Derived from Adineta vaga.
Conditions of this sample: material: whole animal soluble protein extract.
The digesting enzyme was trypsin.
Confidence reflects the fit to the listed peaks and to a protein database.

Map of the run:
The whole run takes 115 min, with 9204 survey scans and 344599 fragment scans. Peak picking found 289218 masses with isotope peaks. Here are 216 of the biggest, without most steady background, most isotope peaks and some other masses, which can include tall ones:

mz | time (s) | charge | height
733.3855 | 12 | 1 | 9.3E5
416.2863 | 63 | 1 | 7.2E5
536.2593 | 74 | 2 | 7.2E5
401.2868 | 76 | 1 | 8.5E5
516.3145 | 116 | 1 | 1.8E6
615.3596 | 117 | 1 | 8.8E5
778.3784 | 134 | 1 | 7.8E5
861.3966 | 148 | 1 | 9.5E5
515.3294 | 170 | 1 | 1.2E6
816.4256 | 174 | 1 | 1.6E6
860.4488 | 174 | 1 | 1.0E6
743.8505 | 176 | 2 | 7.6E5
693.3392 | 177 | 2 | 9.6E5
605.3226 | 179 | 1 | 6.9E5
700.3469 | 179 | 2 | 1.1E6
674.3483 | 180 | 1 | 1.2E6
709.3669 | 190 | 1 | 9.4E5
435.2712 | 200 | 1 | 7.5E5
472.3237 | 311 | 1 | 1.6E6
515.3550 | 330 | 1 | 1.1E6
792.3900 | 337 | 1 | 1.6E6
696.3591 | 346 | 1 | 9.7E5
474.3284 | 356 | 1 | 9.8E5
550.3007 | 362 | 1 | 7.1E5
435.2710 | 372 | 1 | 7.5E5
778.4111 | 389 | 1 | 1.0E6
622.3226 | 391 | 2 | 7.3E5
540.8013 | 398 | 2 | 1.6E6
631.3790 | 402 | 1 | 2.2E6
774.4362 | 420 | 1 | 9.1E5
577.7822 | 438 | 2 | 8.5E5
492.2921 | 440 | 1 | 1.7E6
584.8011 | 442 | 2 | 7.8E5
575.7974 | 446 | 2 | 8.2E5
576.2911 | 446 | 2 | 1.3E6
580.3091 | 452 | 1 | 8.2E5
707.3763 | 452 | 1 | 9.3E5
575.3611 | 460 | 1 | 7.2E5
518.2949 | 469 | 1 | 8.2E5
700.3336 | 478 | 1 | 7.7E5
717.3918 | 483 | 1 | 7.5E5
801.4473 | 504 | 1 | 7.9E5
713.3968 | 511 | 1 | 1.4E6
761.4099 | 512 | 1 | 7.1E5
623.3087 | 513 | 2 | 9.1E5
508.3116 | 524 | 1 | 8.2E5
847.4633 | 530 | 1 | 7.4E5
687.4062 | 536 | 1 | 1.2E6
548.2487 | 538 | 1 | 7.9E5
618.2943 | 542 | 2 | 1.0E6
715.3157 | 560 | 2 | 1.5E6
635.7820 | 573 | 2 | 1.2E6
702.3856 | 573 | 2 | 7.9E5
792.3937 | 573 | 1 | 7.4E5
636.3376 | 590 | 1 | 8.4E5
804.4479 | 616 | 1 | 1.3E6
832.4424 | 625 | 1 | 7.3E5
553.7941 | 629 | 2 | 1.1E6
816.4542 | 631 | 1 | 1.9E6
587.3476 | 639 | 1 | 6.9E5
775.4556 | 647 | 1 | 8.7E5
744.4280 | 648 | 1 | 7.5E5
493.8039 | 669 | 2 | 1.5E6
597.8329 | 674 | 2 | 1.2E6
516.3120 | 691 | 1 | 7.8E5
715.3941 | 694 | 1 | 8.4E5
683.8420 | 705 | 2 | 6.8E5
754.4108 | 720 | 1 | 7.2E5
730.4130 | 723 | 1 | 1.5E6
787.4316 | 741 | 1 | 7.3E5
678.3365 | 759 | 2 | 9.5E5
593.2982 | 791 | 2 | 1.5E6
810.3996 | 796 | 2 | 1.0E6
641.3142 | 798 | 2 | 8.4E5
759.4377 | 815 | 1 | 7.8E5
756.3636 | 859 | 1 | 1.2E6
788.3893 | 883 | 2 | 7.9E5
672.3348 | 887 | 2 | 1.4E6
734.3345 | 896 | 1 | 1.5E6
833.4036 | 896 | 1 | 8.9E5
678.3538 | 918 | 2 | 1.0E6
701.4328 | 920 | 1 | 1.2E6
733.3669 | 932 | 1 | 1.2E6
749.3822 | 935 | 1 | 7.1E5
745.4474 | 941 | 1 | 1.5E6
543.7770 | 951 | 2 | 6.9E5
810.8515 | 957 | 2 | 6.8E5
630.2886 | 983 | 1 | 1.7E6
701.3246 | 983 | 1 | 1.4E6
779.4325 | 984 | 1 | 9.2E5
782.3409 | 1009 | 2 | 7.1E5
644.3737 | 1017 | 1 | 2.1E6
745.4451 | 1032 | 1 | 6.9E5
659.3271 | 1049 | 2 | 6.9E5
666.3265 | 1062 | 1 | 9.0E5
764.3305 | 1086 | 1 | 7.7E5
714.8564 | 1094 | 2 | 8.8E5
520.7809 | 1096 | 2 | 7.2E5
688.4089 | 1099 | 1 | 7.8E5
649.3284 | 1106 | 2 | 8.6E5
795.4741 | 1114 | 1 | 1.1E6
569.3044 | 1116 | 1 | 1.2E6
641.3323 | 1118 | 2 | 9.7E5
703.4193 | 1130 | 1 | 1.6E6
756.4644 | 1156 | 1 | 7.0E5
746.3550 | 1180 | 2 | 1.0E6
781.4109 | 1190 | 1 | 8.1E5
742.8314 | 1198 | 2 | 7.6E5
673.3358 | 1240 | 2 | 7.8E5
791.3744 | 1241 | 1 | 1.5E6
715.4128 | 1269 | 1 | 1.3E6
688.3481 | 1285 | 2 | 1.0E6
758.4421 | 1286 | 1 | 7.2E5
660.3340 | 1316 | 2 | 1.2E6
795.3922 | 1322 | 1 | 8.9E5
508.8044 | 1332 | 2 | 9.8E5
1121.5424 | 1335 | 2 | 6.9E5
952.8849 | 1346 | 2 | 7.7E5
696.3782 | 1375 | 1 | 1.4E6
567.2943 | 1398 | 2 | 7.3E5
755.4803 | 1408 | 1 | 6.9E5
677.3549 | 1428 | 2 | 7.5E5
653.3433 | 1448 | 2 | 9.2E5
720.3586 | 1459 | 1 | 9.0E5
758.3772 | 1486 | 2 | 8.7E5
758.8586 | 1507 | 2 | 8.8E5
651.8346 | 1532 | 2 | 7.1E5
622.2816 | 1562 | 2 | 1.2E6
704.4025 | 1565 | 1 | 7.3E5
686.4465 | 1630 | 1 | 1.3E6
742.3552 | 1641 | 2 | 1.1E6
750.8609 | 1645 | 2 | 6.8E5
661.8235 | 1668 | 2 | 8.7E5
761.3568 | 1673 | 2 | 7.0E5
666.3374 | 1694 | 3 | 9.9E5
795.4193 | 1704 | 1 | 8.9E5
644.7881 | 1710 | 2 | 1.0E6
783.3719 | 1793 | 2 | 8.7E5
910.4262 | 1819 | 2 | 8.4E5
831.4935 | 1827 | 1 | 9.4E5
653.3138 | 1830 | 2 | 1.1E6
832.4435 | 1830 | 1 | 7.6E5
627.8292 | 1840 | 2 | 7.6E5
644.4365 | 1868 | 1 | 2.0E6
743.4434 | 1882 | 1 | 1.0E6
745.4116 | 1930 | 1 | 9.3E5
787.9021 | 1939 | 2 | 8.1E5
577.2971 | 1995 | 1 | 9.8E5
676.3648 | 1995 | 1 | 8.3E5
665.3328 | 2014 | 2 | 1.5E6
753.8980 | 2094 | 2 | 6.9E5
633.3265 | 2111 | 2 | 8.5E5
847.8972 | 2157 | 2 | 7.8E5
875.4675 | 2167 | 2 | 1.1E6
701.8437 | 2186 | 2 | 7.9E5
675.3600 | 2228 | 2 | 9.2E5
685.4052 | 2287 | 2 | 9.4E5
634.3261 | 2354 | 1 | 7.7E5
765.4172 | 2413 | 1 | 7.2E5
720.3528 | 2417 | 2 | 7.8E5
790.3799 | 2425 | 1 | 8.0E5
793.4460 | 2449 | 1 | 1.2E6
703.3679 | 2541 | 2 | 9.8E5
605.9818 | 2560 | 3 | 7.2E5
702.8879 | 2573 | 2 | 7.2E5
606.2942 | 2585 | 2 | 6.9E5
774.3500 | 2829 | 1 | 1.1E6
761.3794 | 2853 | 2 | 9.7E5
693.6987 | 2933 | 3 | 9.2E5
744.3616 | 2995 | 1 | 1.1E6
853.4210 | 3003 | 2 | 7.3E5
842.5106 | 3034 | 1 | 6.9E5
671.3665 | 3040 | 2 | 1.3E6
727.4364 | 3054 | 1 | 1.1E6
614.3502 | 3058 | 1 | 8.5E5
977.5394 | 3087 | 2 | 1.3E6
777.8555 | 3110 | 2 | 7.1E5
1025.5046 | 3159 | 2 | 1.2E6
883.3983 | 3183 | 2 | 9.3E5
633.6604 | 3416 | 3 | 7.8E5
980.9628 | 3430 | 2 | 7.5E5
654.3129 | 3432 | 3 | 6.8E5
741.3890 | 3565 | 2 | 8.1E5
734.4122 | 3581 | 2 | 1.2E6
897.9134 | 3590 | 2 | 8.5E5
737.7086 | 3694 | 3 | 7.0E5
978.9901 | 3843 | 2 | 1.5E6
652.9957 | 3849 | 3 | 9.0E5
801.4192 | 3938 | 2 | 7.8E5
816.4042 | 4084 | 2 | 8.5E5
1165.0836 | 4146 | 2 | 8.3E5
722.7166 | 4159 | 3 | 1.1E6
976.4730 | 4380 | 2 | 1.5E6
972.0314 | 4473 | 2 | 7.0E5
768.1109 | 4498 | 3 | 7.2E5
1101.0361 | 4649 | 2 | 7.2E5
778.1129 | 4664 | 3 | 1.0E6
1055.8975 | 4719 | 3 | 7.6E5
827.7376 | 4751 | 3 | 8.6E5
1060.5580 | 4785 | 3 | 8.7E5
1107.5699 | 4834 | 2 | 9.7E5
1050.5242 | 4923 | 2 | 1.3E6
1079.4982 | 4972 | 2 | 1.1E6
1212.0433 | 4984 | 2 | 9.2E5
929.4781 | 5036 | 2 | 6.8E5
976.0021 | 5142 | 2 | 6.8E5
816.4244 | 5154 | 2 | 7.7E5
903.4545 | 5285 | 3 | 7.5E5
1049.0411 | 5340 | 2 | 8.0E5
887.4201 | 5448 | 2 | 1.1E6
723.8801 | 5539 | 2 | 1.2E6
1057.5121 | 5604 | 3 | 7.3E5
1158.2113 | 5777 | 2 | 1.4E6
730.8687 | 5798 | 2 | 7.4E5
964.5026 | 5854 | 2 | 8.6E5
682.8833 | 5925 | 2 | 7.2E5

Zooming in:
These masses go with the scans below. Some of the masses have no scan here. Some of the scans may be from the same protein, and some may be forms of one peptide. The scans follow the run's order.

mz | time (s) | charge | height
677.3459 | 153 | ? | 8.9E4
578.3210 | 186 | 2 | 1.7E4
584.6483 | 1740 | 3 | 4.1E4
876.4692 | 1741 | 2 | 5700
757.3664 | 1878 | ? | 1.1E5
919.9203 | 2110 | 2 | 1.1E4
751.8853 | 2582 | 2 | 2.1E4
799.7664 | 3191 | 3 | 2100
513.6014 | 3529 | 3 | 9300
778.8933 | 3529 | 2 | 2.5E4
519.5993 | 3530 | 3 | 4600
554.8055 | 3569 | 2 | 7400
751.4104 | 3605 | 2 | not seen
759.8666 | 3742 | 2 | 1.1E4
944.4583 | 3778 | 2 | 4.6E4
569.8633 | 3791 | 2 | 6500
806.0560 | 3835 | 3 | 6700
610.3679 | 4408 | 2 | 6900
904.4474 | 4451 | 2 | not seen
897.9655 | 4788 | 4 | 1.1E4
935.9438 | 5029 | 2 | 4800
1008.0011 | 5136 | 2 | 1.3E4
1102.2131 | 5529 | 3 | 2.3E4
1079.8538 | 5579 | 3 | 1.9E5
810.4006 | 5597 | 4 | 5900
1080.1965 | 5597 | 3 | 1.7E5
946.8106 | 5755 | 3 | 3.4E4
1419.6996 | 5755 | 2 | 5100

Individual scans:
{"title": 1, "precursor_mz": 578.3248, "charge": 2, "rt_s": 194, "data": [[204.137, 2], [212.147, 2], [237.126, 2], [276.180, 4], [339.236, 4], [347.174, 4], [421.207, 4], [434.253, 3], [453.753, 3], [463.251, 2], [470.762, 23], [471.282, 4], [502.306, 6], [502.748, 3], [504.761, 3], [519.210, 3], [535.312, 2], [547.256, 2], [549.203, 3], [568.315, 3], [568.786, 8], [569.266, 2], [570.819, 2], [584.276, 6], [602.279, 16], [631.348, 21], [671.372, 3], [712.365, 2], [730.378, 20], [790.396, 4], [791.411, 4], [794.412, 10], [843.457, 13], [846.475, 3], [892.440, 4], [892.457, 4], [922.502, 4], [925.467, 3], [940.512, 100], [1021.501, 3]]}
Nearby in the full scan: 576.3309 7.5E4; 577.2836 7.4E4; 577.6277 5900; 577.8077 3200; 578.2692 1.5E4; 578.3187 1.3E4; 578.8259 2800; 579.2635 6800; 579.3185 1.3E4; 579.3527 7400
Possible peptides:
#1 SKPIKYEYK - 0.95
From: DUF4139 domain-containing protein (EDS130_LOCUS42157, A0A815YW24, Adineta ricciae)
Interpreted peaks: 421.207 y3-18 | 470.762 y7(2+) | 502.306 internal-PIKY | 584.276 y4-18 | 602.279 y4 | 631.348 internal-PIKYE | 712.365 y5-18 | 730.378 y5 | 794.412 internal-PIKYEY | 843.457 y6 | 846.475 b7 | 922.502 y7-18 | 940.512 y7

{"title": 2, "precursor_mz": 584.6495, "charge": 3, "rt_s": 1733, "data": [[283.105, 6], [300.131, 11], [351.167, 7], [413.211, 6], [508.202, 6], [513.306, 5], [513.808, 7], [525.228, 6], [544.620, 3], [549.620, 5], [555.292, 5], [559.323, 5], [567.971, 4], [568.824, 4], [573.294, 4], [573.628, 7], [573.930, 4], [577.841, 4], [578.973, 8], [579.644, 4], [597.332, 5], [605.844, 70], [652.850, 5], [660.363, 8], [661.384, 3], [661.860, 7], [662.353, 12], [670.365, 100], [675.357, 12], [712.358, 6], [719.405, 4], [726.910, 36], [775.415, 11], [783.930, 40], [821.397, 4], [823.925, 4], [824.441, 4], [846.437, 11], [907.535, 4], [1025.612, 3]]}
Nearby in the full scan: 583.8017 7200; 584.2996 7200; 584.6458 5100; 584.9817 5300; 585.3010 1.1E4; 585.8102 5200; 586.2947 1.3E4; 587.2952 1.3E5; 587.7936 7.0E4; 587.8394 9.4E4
Possible peptides:
#1 ANNLEGQTVFIRRPH - 0.90
From: DUF4139 domain-containing protein (EDS130_LOCUS42157, A0A815YW24, Adineta ricciae)
Interpreted peaks: 283.105 b3-17 | 300.131 b3 | 413.211 b4 | 513.306 y8(2+) | 525.228 b5-17 | 568.824 y9-17(2+) | 578.973 p-17(3+) | 597.332 y10-17(2+) | 605.844 y10(2+) | 661.384 y5-17 | 661.860 y11-17(2+) | 670.365 y11(2+) | 726.910 y12(2+) | 775.415 y13-17(2+) | 783.930 y13(2+) | 907.535 y7-17 | 1025.612 y8

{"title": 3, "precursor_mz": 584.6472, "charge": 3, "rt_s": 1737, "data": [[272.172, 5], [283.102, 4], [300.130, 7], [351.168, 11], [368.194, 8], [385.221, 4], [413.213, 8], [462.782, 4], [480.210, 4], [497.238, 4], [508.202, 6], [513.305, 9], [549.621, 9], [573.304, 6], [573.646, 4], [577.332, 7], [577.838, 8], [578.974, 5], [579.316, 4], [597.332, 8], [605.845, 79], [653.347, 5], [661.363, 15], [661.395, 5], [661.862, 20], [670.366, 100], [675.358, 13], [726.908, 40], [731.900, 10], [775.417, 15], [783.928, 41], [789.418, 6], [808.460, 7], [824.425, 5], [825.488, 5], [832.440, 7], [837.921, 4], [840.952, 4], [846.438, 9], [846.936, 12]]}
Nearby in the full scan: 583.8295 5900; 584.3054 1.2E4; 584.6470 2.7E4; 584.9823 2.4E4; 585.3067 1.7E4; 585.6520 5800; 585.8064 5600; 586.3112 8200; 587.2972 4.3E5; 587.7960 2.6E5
Same precursor as scan 2 and at about the same time. The peaks in common include that scan's b3, b4, y8(2+), y10(2+), y11(2+), y12(2+) and y13(2+).
Possible peptides:
#1 ANNLEGQTVFIRRPH - 0.99
From: DUF4139 domain-containing protein (EDS130_LOCUS42157, A0A815YW24, Adineta ricciae)
Interpreted peaks: 283.102 b3-17 | 300.130 b3 | 385.221 a4 | 413.213 b4 | 462.782 y7(2+) | 513.305 y8(2+) | 577.332 y9(2+) | 577.838 y9(2+) M+1 | 578.974 p-17(3+) | 597.332 y10-17(2+) | 605.845 y10(2+) | 661.363 y11-18(2+) | 661.395 y5-17 | 661.862 y11-18(2+) M+1 | 670.366 y11(2+) | 726.908 y12(2+) | 775.417 y13-17(2+) | 783.928 y13(2+) | 808.460 y6-17 | 825.488 y6 | 832.440 y14-17(2+) | 840.952 y14(2+)

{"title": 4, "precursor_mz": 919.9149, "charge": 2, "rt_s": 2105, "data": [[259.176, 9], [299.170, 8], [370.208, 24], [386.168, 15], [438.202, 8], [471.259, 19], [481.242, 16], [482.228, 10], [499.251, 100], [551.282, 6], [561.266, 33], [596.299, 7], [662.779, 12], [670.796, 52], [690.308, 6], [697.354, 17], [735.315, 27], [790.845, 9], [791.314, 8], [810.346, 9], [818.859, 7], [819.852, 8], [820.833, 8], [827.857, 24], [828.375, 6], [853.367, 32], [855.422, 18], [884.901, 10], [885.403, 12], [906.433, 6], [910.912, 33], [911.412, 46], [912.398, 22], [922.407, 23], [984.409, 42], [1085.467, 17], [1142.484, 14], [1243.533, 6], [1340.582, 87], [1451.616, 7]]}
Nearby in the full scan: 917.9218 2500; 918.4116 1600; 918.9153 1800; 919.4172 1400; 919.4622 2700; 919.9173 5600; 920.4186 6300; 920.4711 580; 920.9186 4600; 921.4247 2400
Possible peptides:
#1 ALGQEPTGTMYEEQER - 0.99
From: Ras-related protein Rab-25 (XAT740_LOCUS38908, A0A815S6E0, Adineta ricciae)
Interpreted peaks: 299.170 internal-LGQ | 370.208 b4 | 471.259 a5 | 481.242 b5-18 | 482.228 b5-17 | 499.251 b5 | 561.266 y4 | 596.299 b6 | 670.796 y11(2+) | 690.308 y5 | 697.354 b7 | 735.315 y12(2+) | 818.859 y14-18(2+) | 827.857 y14(2+) | 853.367 y6 | 855.422 b9 | 910.912 p-18(2+) | 911.412 p-17(2+) | 984.409 y7 | 1085.467 y8 | 1142.484 y9 | 1243.533 y10 | 1340.582 y11 | 1451.616 y12-18

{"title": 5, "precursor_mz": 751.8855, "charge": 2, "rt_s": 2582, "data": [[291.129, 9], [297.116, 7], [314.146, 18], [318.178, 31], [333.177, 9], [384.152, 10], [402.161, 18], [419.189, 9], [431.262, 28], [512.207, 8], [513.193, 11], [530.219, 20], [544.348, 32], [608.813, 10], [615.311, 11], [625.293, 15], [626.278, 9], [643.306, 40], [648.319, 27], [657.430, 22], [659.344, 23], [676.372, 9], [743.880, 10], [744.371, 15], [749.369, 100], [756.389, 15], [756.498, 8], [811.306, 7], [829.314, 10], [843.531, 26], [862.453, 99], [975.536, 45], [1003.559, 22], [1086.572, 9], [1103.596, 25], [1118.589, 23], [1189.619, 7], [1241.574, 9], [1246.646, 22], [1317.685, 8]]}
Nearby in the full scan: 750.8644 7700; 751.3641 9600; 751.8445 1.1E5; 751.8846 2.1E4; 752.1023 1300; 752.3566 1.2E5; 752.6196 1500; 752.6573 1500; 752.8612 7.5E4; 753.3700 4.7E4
Possible peptides:
#1 ANAGADC(+57.02)SVILIGNK - 0.99
From: Ras-related protein Rab-25 (XAT740_LOCUS38908, A0A815S6E0, Adineta ricciae)
Interpreted peaks: 297.116 b4-17 | 314.146 b4 | 318.178 y3 | 431.262 y4 | 544.348 y5 | 615.311 y12-17(2+) | 657.430 y6 | 659.344 y13(2+) | 756.498 y7 | 829.314 b9-17 | 843.531 y8 | 1003.559 y9 | 1118.589 y10 | 1189.619 y11 | 1246.646 y12 | 1317.685 y13
Probably co-isolated: TDGQQTIISDIDAK, charge 2, m/z 752.88; its peaks: 333.177 y3 | 402.161 b4 | 530.219 b5 | 648.319 y6 | 975.536 y9 | 1103.596 y10

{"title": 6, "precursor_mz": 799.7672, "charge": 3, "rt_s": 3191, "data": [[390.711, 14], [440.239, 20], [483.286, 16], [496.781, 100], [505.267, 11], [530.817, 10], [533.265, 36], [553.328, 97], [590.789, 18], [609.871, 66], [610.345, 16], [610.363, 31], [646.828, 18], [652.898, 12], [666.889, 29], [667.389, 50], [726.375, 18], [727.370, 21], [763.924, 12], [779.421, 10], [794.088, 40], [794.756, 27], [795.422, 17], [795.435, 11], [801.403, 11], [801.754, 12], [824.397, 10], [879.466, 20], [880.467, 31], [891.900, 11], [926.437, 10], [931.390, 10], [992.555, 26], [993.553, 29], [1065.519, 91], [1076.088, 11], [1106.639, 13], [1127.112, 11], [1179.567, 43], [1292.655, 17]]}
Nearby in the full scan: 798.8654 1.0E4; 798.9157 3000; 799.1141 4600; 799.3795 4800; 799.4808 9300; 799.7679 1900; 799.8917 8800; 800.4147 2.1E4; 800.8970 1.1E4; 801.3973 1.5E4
Possible peptides:
#1 AK(+57.02)EHGLSVIILNPNQTSYVEK - 0.30
#2 AKEH(+57.02)GLSVIILNPNQTSYVEK - 0.10
Too few site-determining ions to place the modification firmly.
From: Arb2 domain-containing protein (EDS130_LOCUS14350, A0A814G848, Adineta ricciae), if the peptide is right
Interpreted peaks (best match): 390.711 b7(2+) | 440.239 b8(2+) | 496.781 b9(2+) | 533.265 y9(2+) | 553.328 b10(2+) | 609.871 b11(2+) | 646.828 y11(2+) | 666.889 b12(2+) | 726.375 y6 | 763.924 b14-17(2+) | 794.088 p-17(3+) | 879.466 b8 | 992.555 b9 | 993.553 b9 M+1 | 1065.519 y9 | 1179.567 y10 | 1292.655 y11

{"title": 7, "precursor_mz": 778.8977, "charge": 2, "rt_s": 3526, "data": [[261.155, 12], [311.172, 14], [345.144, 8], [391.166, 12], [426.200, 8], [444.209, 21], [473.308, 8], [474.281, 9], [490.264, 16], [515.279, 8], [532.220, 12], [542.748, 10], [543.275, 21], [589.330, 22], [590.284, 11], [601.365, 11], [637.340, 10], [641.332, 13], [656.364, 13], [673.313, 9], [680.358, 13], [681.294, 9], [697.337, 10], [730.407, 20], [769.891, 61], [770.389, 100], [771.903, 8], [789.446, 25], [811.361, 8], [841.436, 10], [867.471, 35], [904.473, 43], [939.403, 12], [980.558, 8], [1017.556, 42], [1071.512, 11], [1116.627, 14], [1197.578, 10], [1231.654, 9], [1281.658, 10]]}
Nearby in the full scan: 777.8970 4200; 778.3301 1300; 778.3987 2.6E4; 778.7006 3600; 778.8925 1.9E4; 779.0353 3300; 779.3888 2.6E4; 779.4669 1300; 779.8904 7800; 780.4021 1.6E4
Possible peptides:
#1 QFDWLHEQLVNK - 0.99
From: Sorting nexin (OXD698_LOCUS8336, A0A818QKC4, Adineta steineri)
Interpreted peaks: 261.155 y2 | 391.166 b3 | 473.308 y4 | 542.748 b8(2+) | 590.284 b9-18(2+) | 601.365 y5 | 641.332 y10(2+) | 697.337 b11-17(2+) | 730.407 y6 | 769.891 p-18(2+) | 770.389 p-17(2+) | 867.471 y7 | 939.403 b7-17 | 980.558 y8 | 1197.578 b9 | 1281.658 y10

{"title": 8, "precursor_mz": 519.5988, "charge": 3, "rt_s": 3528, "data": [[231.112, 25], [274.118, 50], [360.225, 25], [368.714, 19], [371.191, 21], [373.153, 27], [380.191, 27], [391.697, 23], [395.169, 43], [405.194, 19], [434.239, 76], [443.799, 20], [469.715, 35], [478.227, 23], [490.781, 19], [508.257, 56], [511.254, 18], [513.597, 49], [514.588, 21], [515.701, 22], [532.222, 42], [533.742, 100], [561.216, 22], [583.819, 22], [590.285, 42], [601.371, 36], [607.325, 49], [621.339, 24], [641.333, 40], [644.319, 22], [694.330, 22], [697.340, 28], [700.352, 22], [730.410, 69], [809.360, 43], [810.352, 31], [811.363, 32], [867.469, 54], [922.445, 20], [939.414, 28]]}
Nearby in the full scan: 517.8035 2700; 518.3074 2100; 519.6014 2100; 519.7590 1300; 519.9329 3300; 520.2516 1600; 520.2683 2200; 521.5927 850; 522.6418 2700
The same neutral mass as scan 7, in a different charge state and at about the same time. The peaks in common include that scan's y5, y6, y7 and y10(2+).
Possible peptides:
#1 QFDWLHEQLVNK - 0.99
From: Sorting nexin (OXD698_LOCUS8336, A0A818QKC4, Adineta steineri)
Interpreted peaks: 360.225 y3 | 371.191 internal-EQL | 373.153 b3-18 | 380.191 internal-LHE | 395.169 internal-HEQ | 405.194 b6-18(2+) | 434.239 y7(2+) | 469.715 b7-18(2+) | 490.781 y8(2+) | 513.597 p-18(3+) | 533.742 b8-18(2+) | 583.819 y9(2+) | 590.285 b9-18(2+) | 601.371 y5 | 641.333 y10(2+) | 730.410 y6 | 810.352 b6-17 | 811.363 b6-17 M+1 | 867.469 y7

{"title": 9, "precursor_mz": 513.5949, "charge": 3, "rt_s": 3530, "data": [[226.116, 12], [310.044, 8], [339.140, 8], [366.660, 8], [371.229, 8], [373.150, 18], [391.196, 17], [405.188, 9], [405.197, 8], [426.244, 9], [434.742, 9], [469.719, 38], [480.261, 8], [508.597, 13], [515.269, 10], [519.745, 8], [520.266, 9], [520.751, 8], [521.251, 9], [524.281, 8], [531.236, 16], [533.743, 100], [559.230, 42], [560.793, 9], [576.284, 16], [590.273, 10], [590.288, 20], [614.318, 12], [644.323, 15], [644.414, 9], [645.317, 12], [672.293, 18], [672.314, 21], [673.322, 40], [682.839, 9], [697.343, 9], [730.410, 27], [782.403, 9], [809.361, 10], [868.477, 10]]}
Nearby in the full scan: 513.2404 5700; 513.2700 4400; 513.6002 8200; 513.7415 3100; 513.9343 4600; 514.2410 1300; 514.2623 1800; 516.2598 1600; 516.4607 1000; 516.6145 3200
Possible peptides:
#1 QFD(-18.01)WLHEQLVNK - 0.45
From: Sorting nexin (OXD698_LOCUS8336, A0A818QKC4, Adineta steineri), if the peptide is right
Interpreted peaks: 373.150 b3 | 405.188 b6(2+) | 469.719 b7(2+) | 531.236 a4 | 533.743 b8(2+) | 559.230 b4 | 590.288 b9(2+) | 644.323 a5 | 672.314 b5 | 697.343 y11-17(2+) | 730.410 y6 | 809.361 b6

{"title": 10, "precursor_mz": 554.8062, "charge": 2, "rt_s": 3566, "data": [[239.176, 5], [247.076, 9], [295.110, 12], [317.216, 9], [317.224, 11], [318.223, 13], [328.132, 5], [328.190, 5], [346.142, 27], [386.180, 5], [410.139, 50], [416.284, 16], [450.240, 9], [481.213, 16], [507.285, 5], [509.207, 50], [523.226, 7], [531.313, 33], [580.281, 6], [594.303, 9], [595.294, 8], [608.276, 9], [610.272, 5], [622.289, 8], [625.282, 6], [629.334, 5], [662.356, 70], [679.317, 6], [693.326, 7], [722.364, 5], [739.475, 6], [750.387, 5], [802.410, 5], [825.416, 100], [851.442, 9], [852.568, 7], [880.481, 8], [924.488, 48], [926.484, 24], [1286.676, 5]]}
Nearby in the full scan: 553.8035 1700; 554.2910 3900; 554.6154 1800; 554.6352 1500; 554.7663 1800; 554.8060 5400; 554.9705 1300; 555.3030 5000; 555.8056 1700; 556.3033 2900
Possible peptides:
#1 ALVYMDVIGK - 0.98
From: Uncharacterized protein (XAT740_LOCUS8288, A0A813ZYY4, Adineta ricciae)
Interpreted peaks: 247.076 internal-MD | 295.110 internal-YM | 317.216 y3 | 346.142 internal-MDV | 410.139 internal-YMD | 416.284 y4 | 509.207 internal-VYMD | 531.313 y5 | 662.356 y6 | 693.326 b6 | 825.416 y7 | 924.488 y8

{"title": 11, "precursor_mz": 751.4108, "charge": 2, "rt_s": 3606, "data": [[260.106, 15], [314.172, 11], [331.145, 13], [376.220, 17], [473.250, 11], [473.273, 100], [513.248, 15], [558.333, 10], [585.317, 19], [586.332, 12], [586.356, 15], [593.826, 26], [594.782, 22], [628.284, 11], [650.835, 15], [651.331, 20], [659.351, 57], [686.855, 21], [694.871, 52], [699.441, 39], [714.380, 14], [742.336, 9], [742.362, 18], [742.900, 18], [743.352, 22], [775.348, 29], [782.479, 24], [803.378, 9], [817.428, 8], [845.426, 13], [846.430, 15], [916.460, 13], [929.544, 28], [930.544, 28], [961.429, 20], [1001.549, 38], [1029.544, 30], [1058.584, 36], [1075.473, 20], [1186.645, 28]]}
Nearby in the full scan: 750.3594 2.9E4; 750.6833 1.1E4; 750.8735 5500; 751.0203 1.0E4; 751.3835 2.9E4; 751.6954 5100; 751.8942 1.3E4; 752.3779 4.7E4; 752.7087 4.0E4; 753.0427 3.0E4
Possible peptides:
#1 LAMQEVMLLPTGAK - 0.75
Interpreted peaks: 260.106 internal-MQ | 331.145 internal-AMQ | 376.220 y4 | 473.273 y5 | 585.317 y11-17(2+) | 586.356 y6 | 593.826 y11(2+) | 650.835 y12-17(2+) | 651.331 y12-17(2+) M+1 | 659.351 y12(2+) | 694.871 y13(2+) | 699.441 y7 | 742.900 p-17(2+) | 803.378 b7 | 916.460 b8 | 929.544 y9 | 930.544 y9 M+1 | 1001.549 a9 | 1029.544 b9 | 1058.584 y10 | 1186.645 y11

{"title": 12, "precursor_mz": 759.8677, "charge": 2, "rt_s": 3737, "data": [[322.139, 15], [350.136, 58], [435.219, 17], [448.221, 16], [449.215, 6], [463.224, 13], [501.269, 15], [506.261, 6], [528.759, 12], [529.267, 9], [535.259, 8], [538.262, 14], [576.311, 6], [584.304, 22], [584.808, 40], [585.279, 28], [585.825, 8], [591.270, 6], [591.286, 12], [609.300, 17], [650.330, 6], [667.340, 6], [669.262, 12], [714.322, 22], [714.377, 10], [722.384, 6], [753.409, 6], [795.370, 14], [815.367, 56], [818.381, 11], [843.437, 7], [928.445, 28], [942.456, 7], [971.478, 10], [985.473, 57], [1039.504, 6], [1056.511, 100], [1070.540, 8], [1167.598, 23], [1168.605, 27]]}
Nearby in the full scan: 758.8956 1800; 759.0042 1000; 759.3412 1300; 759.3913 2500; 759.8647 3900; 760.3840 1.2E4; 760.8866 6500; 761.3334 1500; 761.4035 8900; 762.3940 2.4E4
Possible peptides:
#1 SDFLAGITEHWDK - 0.75
Interpreted peaks: 322.139 a3 | 350.136 b3 | 448.221 y3 | 463.224 b4 | 528.759 y9(2+) | 585.279 y4 | 591.270 b6 | 650.330 y11-17(2+) | 714.322 y5 | 815.367 y6 | 928.445 y7 | 985.473 y8 | 1056.511 y9

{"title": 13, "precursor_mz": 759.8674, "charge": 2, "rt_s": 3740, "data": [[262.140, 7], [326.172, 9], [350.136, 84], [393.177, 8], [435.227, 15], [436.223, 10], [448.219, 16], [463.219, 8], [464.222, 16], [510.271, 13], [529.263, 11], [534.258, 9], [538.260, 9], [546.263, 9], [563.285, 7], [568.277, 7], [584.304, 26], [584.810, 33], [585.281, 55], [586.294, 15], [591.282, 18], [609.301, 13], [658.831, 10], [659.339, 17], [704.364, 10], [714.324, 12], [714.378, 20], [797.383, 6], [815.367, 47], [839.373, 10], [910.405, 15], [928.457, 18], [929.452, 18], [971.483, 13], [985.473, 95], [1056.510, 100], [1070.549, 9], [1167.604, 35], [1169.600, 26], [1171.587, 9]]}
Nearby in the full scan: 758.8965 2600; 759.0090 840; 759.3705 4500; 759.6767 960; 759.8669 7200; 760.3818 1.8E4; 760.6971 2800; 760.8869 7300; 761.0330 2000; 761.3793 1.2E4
Possible peptides:
#1 SDFLAGITEHWDK - 0.75
Interpreted peaks: 262.140 y2 | 350.136 b3 | 435.227 a4 | 448.219 y3 | 463.219 b4 | 534.258 b5 | 563.285 a6 | 585.281 y4 | 591.282 b6 | 658.831 y11(2+) | 704.364 b7 | 714.324 y5 | 815.367 y6 | 928.457 y7 | 985.473 y8 | 1056.510 y9 | 1169.600 y10

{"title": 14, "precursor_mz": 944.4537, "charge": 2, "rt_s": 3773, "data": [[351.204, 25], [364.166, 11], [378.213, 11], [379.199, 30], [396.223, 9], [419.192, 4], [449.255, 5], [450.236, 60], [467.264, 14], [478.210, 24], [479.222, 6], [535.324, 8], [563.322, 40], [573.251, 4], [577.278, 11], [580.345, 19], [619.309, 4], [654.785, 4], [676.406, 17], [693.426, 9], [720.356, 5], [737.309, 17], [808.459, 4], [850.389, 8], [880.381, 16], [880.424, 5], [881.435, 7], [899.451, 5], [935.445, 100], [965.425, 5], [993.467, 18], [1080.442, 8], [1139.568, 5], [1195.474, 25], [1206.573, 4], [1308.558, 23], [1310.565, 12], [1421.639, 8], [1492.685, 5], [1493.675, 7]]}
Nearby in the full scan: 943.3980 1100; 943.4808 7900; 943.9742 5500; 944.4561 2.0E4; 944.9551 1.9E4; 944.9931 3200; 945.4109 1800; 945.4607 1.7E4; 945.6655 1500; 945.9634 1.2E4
Possible peptides:
#1 QPAVAIIDDDLC(+57.02)VNC(+57.02)GK - 0.99
From: Dihydropyrimidine dehydrogenase [NADP(+)] (B2ZF83, Adineta vaga)
Interpreted peaks: 364.166 y3 | 378.213 b4-18 | 379.199 b4-17 | 396.223 b4 | 449.255 b5-18 | 450.236 b5-17 | 467.264 b5 | 478.210 y4 | 563.322 b6-17 | 577.278 y5 | 580.345 b6 | 654.785 y11(2+) | 676.406 b7-17 | 693.426 b7 | 737.309 y6 | 808.459 b8 | 850.389 y7 | 880.424 y16(2+) | 935.445 p-18(2+) | 965.425 y8 | 1080.442 y9 | 1195.474 y10 | 1308.558 y11 | 1421.639 y12 | 1492.685 y13

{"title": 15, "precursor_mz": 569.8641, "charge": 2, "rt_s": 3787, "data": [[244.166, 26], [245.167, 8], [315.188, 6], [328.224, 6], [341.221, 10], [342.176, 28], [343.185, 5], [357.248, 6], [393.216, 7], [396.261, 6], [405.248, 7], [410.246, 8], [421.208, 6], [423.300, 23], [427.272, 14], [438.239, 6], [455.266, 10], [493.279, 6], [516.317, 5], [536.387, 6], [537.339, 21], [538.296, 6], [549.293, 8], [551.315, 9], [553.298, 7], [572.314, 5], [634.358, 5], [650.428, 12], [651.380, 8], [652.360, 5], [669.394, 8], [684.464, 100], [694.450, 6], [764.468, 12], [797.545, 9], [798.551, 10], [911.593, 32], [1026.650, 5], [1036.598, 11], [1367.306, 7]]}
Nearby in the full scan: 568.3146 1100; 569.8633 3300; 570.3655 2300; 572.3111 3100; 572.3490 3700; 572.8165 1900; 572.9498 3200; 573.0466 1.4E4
Possible peptides:
#1 LNNILLTIPK - 0.98
From: Arb2 domain-containing protein (EDS130_LOCUS14350, A0A814G848, Adineta ricciae)
Interpreted peaks: 244.166 y2 | 328.224 internal-LLT | 342.176 b3 | 357.248 y3 | 438.239 b4-17 | 455.266 b4 | 551.315 b5-17 | 684.464 y6 | 764.468 b7-18 | 797.545 y7 | 911.593 y8

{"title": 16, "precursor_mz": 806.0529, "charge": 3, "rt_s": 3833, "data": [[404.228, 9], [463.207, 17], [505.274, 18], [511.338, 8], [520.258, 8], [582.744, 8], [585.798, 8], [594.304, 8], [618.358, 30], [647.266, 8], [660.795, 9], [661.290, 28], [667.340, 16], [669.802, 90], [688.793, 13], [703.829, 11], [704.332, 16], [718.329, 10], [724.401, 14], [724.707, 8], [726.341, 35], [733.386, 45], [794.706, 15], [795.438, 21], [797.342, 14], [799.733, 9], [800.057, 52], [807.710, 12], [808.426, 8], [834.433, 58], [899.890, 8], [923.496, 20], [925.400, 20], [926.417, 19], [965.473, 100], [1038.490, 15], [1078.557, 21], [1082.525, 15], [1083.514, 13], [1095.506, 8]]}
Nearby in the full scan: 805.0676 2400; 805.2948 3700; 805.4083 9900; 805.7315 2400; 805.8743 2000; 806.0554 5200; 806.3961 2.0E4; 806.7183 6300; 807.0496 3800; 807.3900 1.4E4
Possible peptides:
#1 QTAHETEQLGQEIMSDLTTQR - 0.90
From: t-SNARE coiled-coil homology domain-containing protein (BJG266_LOCUS42205, A0A816DVA3, Adineta steineri)
Interpreted peaks: 404.228 y3 | 463.207 b8(2+) | 505.274 y4 | 618.358 y5 | 733.386 y6 | 797.342 b7 | 800.057 p-18(3+) | 899.890 b16(2+) | 925.400 b8 | 1038.490 b9 | 1095.506 b10

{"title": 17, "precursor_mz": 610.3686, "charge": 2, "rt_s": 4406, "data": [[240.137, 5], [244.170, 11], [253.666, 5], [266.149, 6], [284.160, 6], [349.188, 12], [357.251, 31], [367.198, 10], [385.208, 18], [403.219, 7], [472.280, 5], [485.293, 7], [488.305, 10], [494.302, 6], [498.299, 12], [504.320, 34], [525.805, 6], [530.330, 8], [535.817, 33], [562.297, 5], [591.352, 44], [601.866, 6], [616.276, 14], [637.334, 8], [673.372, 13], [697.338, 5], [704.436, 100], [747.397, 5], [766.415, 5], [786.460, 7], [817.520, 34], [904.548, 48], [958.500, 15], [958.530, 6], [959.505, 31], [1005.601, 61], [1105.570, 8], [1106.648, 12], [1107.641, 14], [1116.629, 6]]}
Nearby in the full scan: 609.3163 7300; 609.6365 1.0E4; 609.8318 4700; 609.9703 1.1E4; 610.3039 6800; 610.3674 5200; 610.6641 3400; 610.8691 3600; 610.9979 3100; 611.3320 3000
Possible peptides: unknown

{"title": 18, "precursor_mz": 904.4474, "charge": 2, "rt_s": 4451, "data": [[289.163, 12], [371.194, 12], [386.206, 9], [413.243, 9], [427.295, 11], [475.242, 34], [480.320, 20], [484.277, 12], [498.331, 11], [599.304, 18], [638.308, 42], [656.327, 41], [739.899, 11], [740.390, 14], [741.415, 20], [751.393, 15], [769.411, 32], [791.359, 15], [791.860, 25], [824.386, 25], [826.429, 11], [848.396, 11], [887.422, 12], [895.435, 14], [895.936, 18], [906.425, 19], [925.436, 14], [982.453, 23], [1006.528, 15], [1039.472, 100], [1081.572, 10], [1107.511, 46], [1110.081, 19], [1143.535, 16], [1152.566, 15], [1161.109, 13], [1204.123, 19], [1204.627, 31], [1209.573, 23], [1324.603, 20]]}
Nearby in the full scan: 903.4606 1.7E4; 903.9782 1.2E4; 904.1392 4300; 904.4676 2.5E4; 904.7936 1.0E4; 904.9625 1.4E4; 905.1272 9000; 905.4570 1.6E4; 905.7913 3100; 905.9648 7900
Possible peptides:
#1 IIEAADGVGGTWYWNR - 0.99
From: Cyclohexanone monooxygenase (IZO911_LOCUS23139, A0A814PCB2, Adineta steineri)
Interpreted peaks: 289.163 y2 | 475.242 y3 | 638.308 y4 | 741.415 a8 | 751.393 b8-18 | 769.411 b8 | 791.359 y14(2+) | 791.860 y14(2+) M+1 | 824.386 y5 | 826.429 b9 | 895.435 p-18(2+) | 895.936 p-17(2+) | 925.436 y6 | 982.453 y7 | 1039.472 y8 | 1152.566 b12-18

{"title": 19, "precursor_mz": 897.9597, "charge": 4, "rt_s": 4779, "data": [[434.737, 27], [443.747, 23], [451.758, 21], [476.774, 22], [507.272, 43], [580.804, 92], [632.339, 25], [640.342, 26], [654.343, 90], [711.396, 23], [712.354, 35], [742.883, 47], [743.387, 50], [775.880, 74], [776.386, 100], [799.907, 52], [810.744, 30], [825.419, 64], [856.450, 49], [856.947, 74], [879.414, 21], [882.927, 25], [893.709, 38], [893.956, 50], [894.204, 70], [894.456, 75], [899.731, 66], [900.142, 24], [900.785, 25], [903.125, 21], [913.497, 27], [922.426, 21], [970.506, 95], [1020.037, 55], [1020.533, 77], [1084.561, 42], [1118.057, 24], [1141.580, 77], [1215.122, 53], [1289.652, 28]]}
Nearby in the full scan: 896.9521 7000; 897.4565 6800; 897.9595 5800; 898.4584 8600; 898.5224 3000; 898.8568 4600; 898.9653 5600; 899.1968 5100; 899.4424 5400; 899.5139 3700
Possible peptides:
#1 KREEITQQFFNEVDLLNEQFQPEQVRPAR - 0.90
From: Dihydropyrimidine dehydrogenase [NADP(+)] (B2ZF83, Adineta vaga)
Interpreted peaks: 434.737 b7-17(2+) | 476.774 y8(2+) | 507.272 b8(2+) | 580.804 b9(2+) | 654.343 b10(2+) | 742.883 y12(2+) | 743.387 y12(2+) M+1 | 775.880 b12(2+) | 776.386 b12(2+) M+1 | 799.907 y13(2+) | 825.419 b13(2+) | 856.450 y14(2+) | 856.947 y14(2+) M+1 | 882.927 b14(2+) | 893.709 p-17(4+) | 893.956 p-17(4+) M+1 | 894.204 p-17(4+) M+2 | 894.456 p-17(4+) M+3 | 970.506 y16(2+) | 1020.037 y17(2+) | 1020.533 y17(2+) M+1 | 1084.561 y18(2+) | 1141.580 y19(2+) | 1215.122 y20(2+) | 1289.652 b10-18

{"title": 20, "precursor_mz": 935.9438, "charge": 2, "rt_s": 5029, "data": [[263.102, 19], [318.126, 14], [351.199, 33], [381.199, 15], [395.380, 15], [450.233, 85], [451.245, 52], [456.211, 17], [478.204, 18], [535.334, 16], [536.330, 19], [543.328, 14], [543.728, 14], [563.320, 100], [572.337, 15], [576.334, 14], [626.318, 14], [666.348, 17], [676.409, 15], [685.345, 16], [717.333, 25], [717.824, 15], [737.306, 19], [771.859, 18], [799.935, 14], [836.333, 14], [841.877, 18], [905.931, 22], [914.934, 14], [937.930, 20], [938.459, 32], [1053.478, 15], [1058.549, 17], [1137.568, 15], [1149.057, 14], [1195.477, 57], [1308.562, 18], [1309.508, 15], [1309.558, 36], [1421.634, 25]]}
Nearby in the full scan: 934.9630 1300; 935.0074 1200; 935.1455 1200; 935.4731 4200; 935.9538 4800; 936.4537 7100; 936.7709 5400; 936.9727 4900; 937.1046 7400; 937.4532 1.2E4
Relative to scan 14, this peptide measures about 17.02 Da lighter. Shared peaks include that scan's y4, y6, y10, y11 and y12. Moved by the same mass: scan 14's b5 to 450.233, b6 to 563.320, b7 to 676.409.
Possible peptides:
#1 (-17.03)-QPAVAIIDDDLC(+57.02)VNC(+57.02)GK - 0.90
From: Dihydropyrimidine dehydrogenase [NADP(+)] (B2ZF83, Adineta vaga)
Interpreted peaks: 263.102 b3-17 | 450.233 b5 | 478.204 y4 | 563.320 b6 | 676.409 b7 | 737.306 y6 | 1195.477 y10 | 1308.562 y11 | 1421.634 y12

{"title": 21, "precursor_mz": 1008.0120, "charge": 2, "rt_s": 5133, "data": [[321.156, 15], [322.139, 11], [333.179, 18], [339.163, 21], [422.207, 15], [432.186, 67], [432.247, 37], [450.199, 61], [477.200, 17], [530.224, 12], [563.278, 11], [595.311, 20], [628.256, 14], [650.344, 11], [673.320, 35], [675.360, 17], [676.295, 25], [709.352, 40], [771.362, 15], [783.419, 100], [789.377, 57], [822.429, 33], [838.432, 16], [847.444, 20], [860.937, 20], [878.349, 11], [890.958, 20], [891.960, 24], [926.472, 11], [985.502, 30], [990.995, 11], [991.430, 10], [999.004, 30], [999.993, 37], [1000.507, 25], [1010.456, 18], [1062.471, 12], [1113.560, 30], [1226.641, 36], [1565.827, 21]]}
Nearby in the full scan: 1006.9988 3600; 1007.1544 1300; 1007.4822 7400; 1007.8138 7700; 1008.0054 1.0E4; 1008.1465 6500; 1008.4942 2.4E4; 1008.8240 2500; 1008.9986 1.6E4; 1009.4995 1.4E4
Possible peptides: not identified

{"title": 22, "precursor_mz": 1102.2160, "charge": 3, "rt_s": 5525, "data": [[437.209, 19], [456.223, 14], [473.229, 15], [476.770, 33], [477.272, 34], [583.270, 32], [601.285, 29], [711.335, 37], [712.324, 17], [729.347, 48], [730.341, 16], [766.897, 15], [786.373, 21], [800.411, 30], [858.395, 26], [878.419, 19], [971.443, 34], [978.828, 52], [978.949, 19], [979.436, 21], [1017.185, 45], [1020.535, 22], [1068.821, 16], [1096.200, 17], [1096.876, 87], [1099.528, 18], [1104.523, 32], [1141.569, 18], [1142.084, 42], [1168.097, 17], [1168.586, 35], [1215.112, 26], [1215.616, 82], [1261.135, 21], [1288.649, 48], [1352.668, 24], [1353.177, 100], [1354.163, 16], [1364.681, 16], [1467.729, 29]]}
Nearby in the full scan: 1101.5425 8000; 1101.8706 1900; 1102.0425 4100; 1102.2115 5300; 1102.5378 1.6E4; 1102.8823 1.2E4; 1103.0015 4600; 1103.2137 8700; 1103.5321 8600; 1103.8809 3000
Relative to scan 19, the neutral mass is about 284.18 Da lighter. Shared peaks include scan 19's y8(2+), y19(2+) and y20(2+).
Possible peptides:
#1 EEITQQFFNEVDLLNEQFQPEQVRPAR - 0.60
From: Dihydropyrimidine dehydrogenase [NADP(+)] (B2ZF83, Adineta vaga), if the peptide is right
Interpreted peaks: 473.229 b4 | 476.770 y8(2+) | 477.272 y8(2+) M+1 | 583.270 b5-18 | 601.285 b5 | 711.335 b6-18 | 712.324 b6-17 | 729.347 b6 | 858.395 b7-18 | 1096.200 p-18(3+) | 1141.569 y19(2+) | 1215.112 y20(2+) | 1288.649 y21(2+) | 1352.668 y22(2+) | 1467.729 y12-17

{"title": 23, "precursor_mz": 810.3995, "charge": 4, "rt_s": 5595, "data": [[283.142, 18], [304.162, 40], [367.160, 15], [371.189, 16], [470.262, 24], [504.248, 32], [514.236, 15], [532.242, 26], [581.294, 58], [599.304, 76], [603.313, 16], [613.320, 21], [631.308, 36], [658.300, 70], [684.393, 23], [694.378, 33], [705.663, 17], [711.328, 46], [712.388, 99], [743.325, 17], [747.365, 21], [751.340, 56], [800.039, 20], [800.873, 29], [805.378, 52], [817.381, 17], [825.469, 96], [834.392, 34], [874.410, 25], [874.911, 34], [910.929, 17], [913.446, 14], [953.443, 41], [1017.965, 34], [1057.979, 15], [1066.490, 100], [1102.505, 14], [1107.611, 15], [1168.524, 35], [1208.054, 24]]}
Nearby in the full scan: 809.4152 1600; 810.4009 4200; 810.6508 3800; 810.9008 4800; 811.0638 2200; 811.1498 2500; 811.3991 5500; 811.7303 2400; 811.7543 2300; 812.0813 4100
Possible peptides:
#1 ELVHEILPNASESAFVWFGNYSAEKDER isolated at M+1 - 0.85
From: Uncharacterized protein (XAT740_LOCUS8288, A0A813ZYY4, Adineta ricciae)
Interpreted peaks: 283.142 internal-PNA | 304.162 y2 | 658.300 y11(2+) | 747.365 y6 | 751.340 y12(2+) | 800.873 y13(2+) | 834.392 y7 | 874.410 y14(2+) | 874.911 y14(2+) M+1 | 953.443 y16(2+) | 1017.965 y17(2+) | 1168.524 y10

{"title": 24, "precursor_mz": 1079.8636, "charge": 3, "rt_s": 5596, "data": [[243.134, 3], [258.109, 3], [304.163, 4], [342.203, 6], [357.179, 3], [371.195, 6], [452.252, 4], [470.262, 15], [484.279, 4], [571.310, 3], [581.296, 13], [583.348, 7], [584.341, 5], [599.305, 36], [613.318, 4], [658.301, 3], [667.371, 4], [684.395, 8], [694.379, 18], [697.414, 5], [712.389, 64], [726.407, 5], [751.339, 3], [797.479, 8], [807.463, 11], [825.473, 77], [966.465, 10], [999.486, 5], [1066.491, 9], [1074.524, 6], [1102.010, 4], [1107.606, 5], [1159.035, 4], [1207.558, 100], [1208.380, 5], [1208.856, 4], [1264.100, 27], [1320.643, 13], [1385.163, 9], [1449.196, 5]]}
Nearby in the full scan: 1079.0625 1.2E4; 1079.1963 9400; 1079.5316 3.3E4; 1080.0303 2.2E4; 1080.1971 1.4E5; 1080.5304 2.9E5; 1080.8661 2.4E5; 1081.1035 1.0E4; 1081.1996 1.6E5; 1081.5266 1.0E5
Possible peptides:
#1 ELVHEILPNASESAFVWFGNYSAEKDER - 0.60
From: Uncharacterized protein (XAT740_LOCUS8288, A0A813ZYY4, Adineta ricciae), if the peptide is right
Interpreted peaks: 243.134 b2 | 304.163 y2 | 342.203 b3 | 658.301 y11(2+) | 751.339 y12(2+)

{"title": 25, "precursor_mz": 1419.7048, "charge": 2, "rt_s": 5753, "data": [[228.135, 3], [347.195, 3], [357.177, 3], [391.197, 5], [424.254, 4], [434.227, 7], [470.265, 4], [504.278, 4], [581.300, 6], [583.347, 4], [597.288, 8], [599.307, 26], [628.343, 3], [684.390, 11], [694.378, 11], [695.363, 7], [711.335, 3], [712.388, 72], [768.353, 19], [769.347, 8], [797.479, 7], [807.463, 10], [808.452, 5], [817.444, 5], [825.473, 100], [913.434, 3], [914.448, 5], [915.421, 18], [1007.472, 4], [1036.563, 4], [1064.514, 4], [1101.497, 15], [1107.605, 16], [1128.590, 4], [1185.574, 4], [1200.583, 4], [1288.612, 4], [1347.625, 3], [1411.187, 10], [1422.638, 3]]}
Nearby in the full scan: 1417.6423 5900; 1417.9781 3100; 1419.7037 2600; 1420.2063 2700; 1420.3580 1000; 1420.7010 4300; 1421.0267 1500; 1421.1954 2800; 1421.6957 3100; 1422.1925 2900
Possible peptides:
#1 ELVHEILPNASESAFVWFGNYSAEK isolated at M+1 - 0.85
From: Uncharacterized protein (XAT740_LOCUS8288, A0A813ZYY4, Adineta ricciae)
Interpreted peaks: 347.195 y3 | 434.227 y4 | 597.288 y5 | 711.335 y6 | 768.353 y7 | 915.421 y8 | 1101.497 y9 | 1200.583 y10 | 1347.625 y11

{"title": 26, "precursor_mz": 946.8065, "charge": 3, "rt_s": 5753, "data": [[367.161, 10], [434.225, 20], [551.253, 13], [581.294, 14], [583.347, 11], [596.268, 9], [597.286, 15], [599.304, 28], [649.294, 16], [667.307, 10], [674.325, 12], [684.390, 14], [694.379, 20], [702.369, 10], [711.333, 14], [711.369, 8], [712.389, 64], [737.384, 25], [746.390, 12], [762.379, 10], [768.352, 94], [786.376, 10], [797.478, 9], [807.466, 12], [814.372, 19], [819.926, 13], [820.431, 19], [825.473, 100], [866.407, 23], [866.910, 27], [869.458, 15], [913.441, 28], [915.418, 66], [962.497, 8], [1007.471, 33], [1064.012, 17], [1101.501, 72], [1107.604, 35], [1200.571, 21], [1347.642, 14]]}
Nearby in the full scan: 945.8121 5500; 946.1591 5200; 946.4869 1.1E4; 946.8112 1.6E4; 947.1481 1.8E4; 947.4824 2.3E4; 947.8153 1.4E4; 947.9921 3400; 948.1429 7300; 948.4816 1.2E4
Possible peptides:
#1 ELVHEILPNASESAFVWFGNYSAEK isolated at M+1 - 0.85
From: Uncharacterized protein (XAT740_LOCUS8288, A0A813ZYY4, Adineta ricciae)
Interpreted peaks: 434.225 y4 | 551.253 y9(2+) | 597.286 y5 | 674.325 y11(2+) | 711.333 y6 | 768.352 y7 | 915.418 y8 | 1101.501 y9 | 1200.571 y10 | 1347.642 y11

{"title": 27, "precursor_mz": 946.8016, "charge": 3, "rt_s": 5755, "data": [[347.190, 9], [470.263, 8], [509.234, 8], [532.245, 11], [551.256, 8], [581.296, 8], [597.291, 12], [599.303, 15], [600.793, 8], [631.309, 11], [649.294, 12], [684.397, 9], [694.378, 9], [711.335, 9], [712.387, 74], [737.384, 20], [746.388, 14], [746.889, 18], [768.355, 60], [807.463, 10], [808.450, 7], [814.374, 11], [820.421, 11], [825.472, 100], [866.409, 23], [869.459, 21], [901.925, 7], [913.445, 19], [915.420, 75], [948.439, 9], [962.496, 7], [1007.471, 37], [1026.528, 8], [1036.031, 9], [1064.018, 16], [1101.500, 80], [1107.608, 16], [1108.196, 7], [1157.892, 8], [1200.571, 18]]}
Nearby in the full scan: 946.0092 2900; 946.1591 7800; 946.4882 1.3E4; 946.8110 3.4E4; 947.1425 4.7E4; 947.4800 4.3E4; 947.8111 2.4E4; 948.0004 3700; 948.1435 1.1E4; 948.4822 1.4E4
Possible peptides:
#1 ELVHEILPNASESAFVWFGNYSAEK isolated at M+1 - 0.85
From: Uncharacterized protein (XAT740_LOCUS8288, A0A813ZYY4, Adineta ricciae)
Interpreted peaks: 347.190 y3 | 551.256 y9(2+) | 597.291 y5 | 600.793 y10(2+) | 711.335 y6 | 768.355 y7 | 915.420 y8 | 1026.528 b18-18(2+) | 1064.018 b19(2+) | 1101.500 y9 | 1200.571 y10

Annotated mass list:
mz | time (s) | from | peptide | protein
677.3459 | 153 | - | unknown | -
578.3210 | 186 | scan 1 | SKPIKYEYK | DUF4139 domain-containing protein (A0A815YW24)
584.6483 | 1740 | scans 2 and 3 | ANNLEGQTVFIRRPH | DUF4139 domain-containing protein (A0A815YW24)
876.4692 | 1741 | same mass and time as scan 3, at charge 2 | ANNLEGQTVFIRRPH | DUF4139 domain-containing protein (A0A815YW24)
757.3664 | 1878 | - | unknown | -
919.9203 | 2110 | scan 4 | ALGQEPTGTMYEEQER | Ras-related protein Rab-25 (A0A815S6E0)
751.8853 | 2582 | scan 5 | ANAGADC(+57.02)SVILIGNK | Ras-related protein Rab-25 (A0A815S6E0)
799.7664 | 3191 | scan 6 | AK(+57.02)EHGLSVIILNPNQTSYVEK (only a guess) | Arb2 domain-containing protein (A0A814G848), if the peptide is right
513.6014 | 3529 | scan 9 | QFD(-18.01)WLHEQLVNK (only a guess) | Sorting nexin (A0A818QKC4), if the peptide is right
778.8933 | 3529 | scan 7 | QFDWLHEQLVNK | Sorting nexin (A0A818QKC4)
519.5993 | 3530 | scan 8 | QFDWLHEQLVNK | Sorting nexin (A0A818QKC4)
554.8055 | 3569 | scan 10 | ALVYMDVIGK | Uncharacterized protein (A0A813ZYY4)
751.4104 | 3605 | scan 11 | LAMQEVMLLPTGAK (uncertain) | -
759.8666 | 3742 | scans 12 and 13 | SDFLAGITEHWDK (uncertain) | -
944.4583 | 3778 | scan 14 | QPAVAIIDDDLC(+57.02)VNC(+57.02)GK | Dihydropyrimidine dehydrogenase [NADP(+)] (B2ZF83)
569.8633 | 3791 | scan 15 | LNNILLTIPK | Arb2 domain-containing protein (A0A814G848)
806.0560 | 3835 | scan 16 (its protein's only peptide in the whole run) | QTAHETEQLGQEIMSDLTTQR | t-SNARE coiled-coil homology domain-containing protein (A0A816DVA3) (rests on one peptide)
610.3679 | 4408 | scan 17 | unknown | -
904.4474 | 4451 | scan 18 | IIEAADGVGGTWYWNR | Cyclohexanone monooxygenase (A0A814PCB2)
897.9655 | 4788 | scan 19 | KREEITQQFFNEVDLLNEQFQPEQVRPAR | Dihydropyrimidine dehydrogenase [NADP(+)] (B2ZF83)
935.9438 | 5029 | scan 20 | (-17.03)-QPAVAIIDDDLC(+57.02)VNC(+57.02)GK | Dihydropyrimidine dehydrogenase [NADP(+)] (B2ZF83)
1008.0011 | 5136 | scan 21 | unknown | -
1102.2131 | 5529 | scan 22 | EEITQQFFNEVDLLNEQFQPEQVRPAR (uncertain) | Dihydropyrimidine dehydrogenase [NADP(+)] (B2ZF83), if the peptide is right
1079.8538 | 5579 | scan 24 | ELVHEILPNASESAFVWFGNYSAEKDER (uncertain) | Uncharacterized protein (A0A813ZYY4), if the peptide is right
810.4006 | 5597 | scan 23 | ELVHEILPNASESAFVWFGNYSAEKDER isolated at M+1 | Uncharacterized protein (A0A813ZYY4)
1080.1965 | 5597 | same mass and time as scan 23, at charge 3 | ELVHEILPNASESAFVWFGNYSAEKDER isolated at M+1 | Uncharacterized protein (A0A813ZYY4)
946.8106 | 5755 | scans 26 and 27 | ELVHEILPNASESAFVWFGNYSAEK isolated at M+1 | Uncharacterized protein (A0A813ZYY4)
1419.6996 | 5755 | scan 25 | ELVHEILPNASESAFVWFGNYSAEK isolated at M+1 | Uncharacterized protein (A0A813ZYY4)

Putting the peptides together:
- Scans 1, 2 and 3: 2 peptides of DUF4139 domain-containing protein (EDS130_LOCUS42157, A0A815YW24, Adineta ricciae). These scans cover residues 73-87 and 361-369 of its 426 residues.
- Scans 4 and 5: 2 peptides of Ras-related protein Rab-25 (XAT740_LOCUS38908, A0A815S6E0, Adineta ricciae). These scans cover residues 6-21 and 396-410 of its 508 residues.
- Scans 10, 23, 25, 26 and 27: 3 peptides of Uncharacterized protein (XAT740_LOCUS8288, A0A813ZYY4, Adineta ricciae). These scans cover residues 38-75 of its 113 residues. Scan 24 may belong here too.
- Scans 14, 19 and 20: 2 peptides of Dihydropyrimidine dehydrogenase [NADP(+)] (B2ZF83, Adineta vaga). These scans cover residues 892-920 and 950-966 of its 968 residues. Scan 22 may belong here too.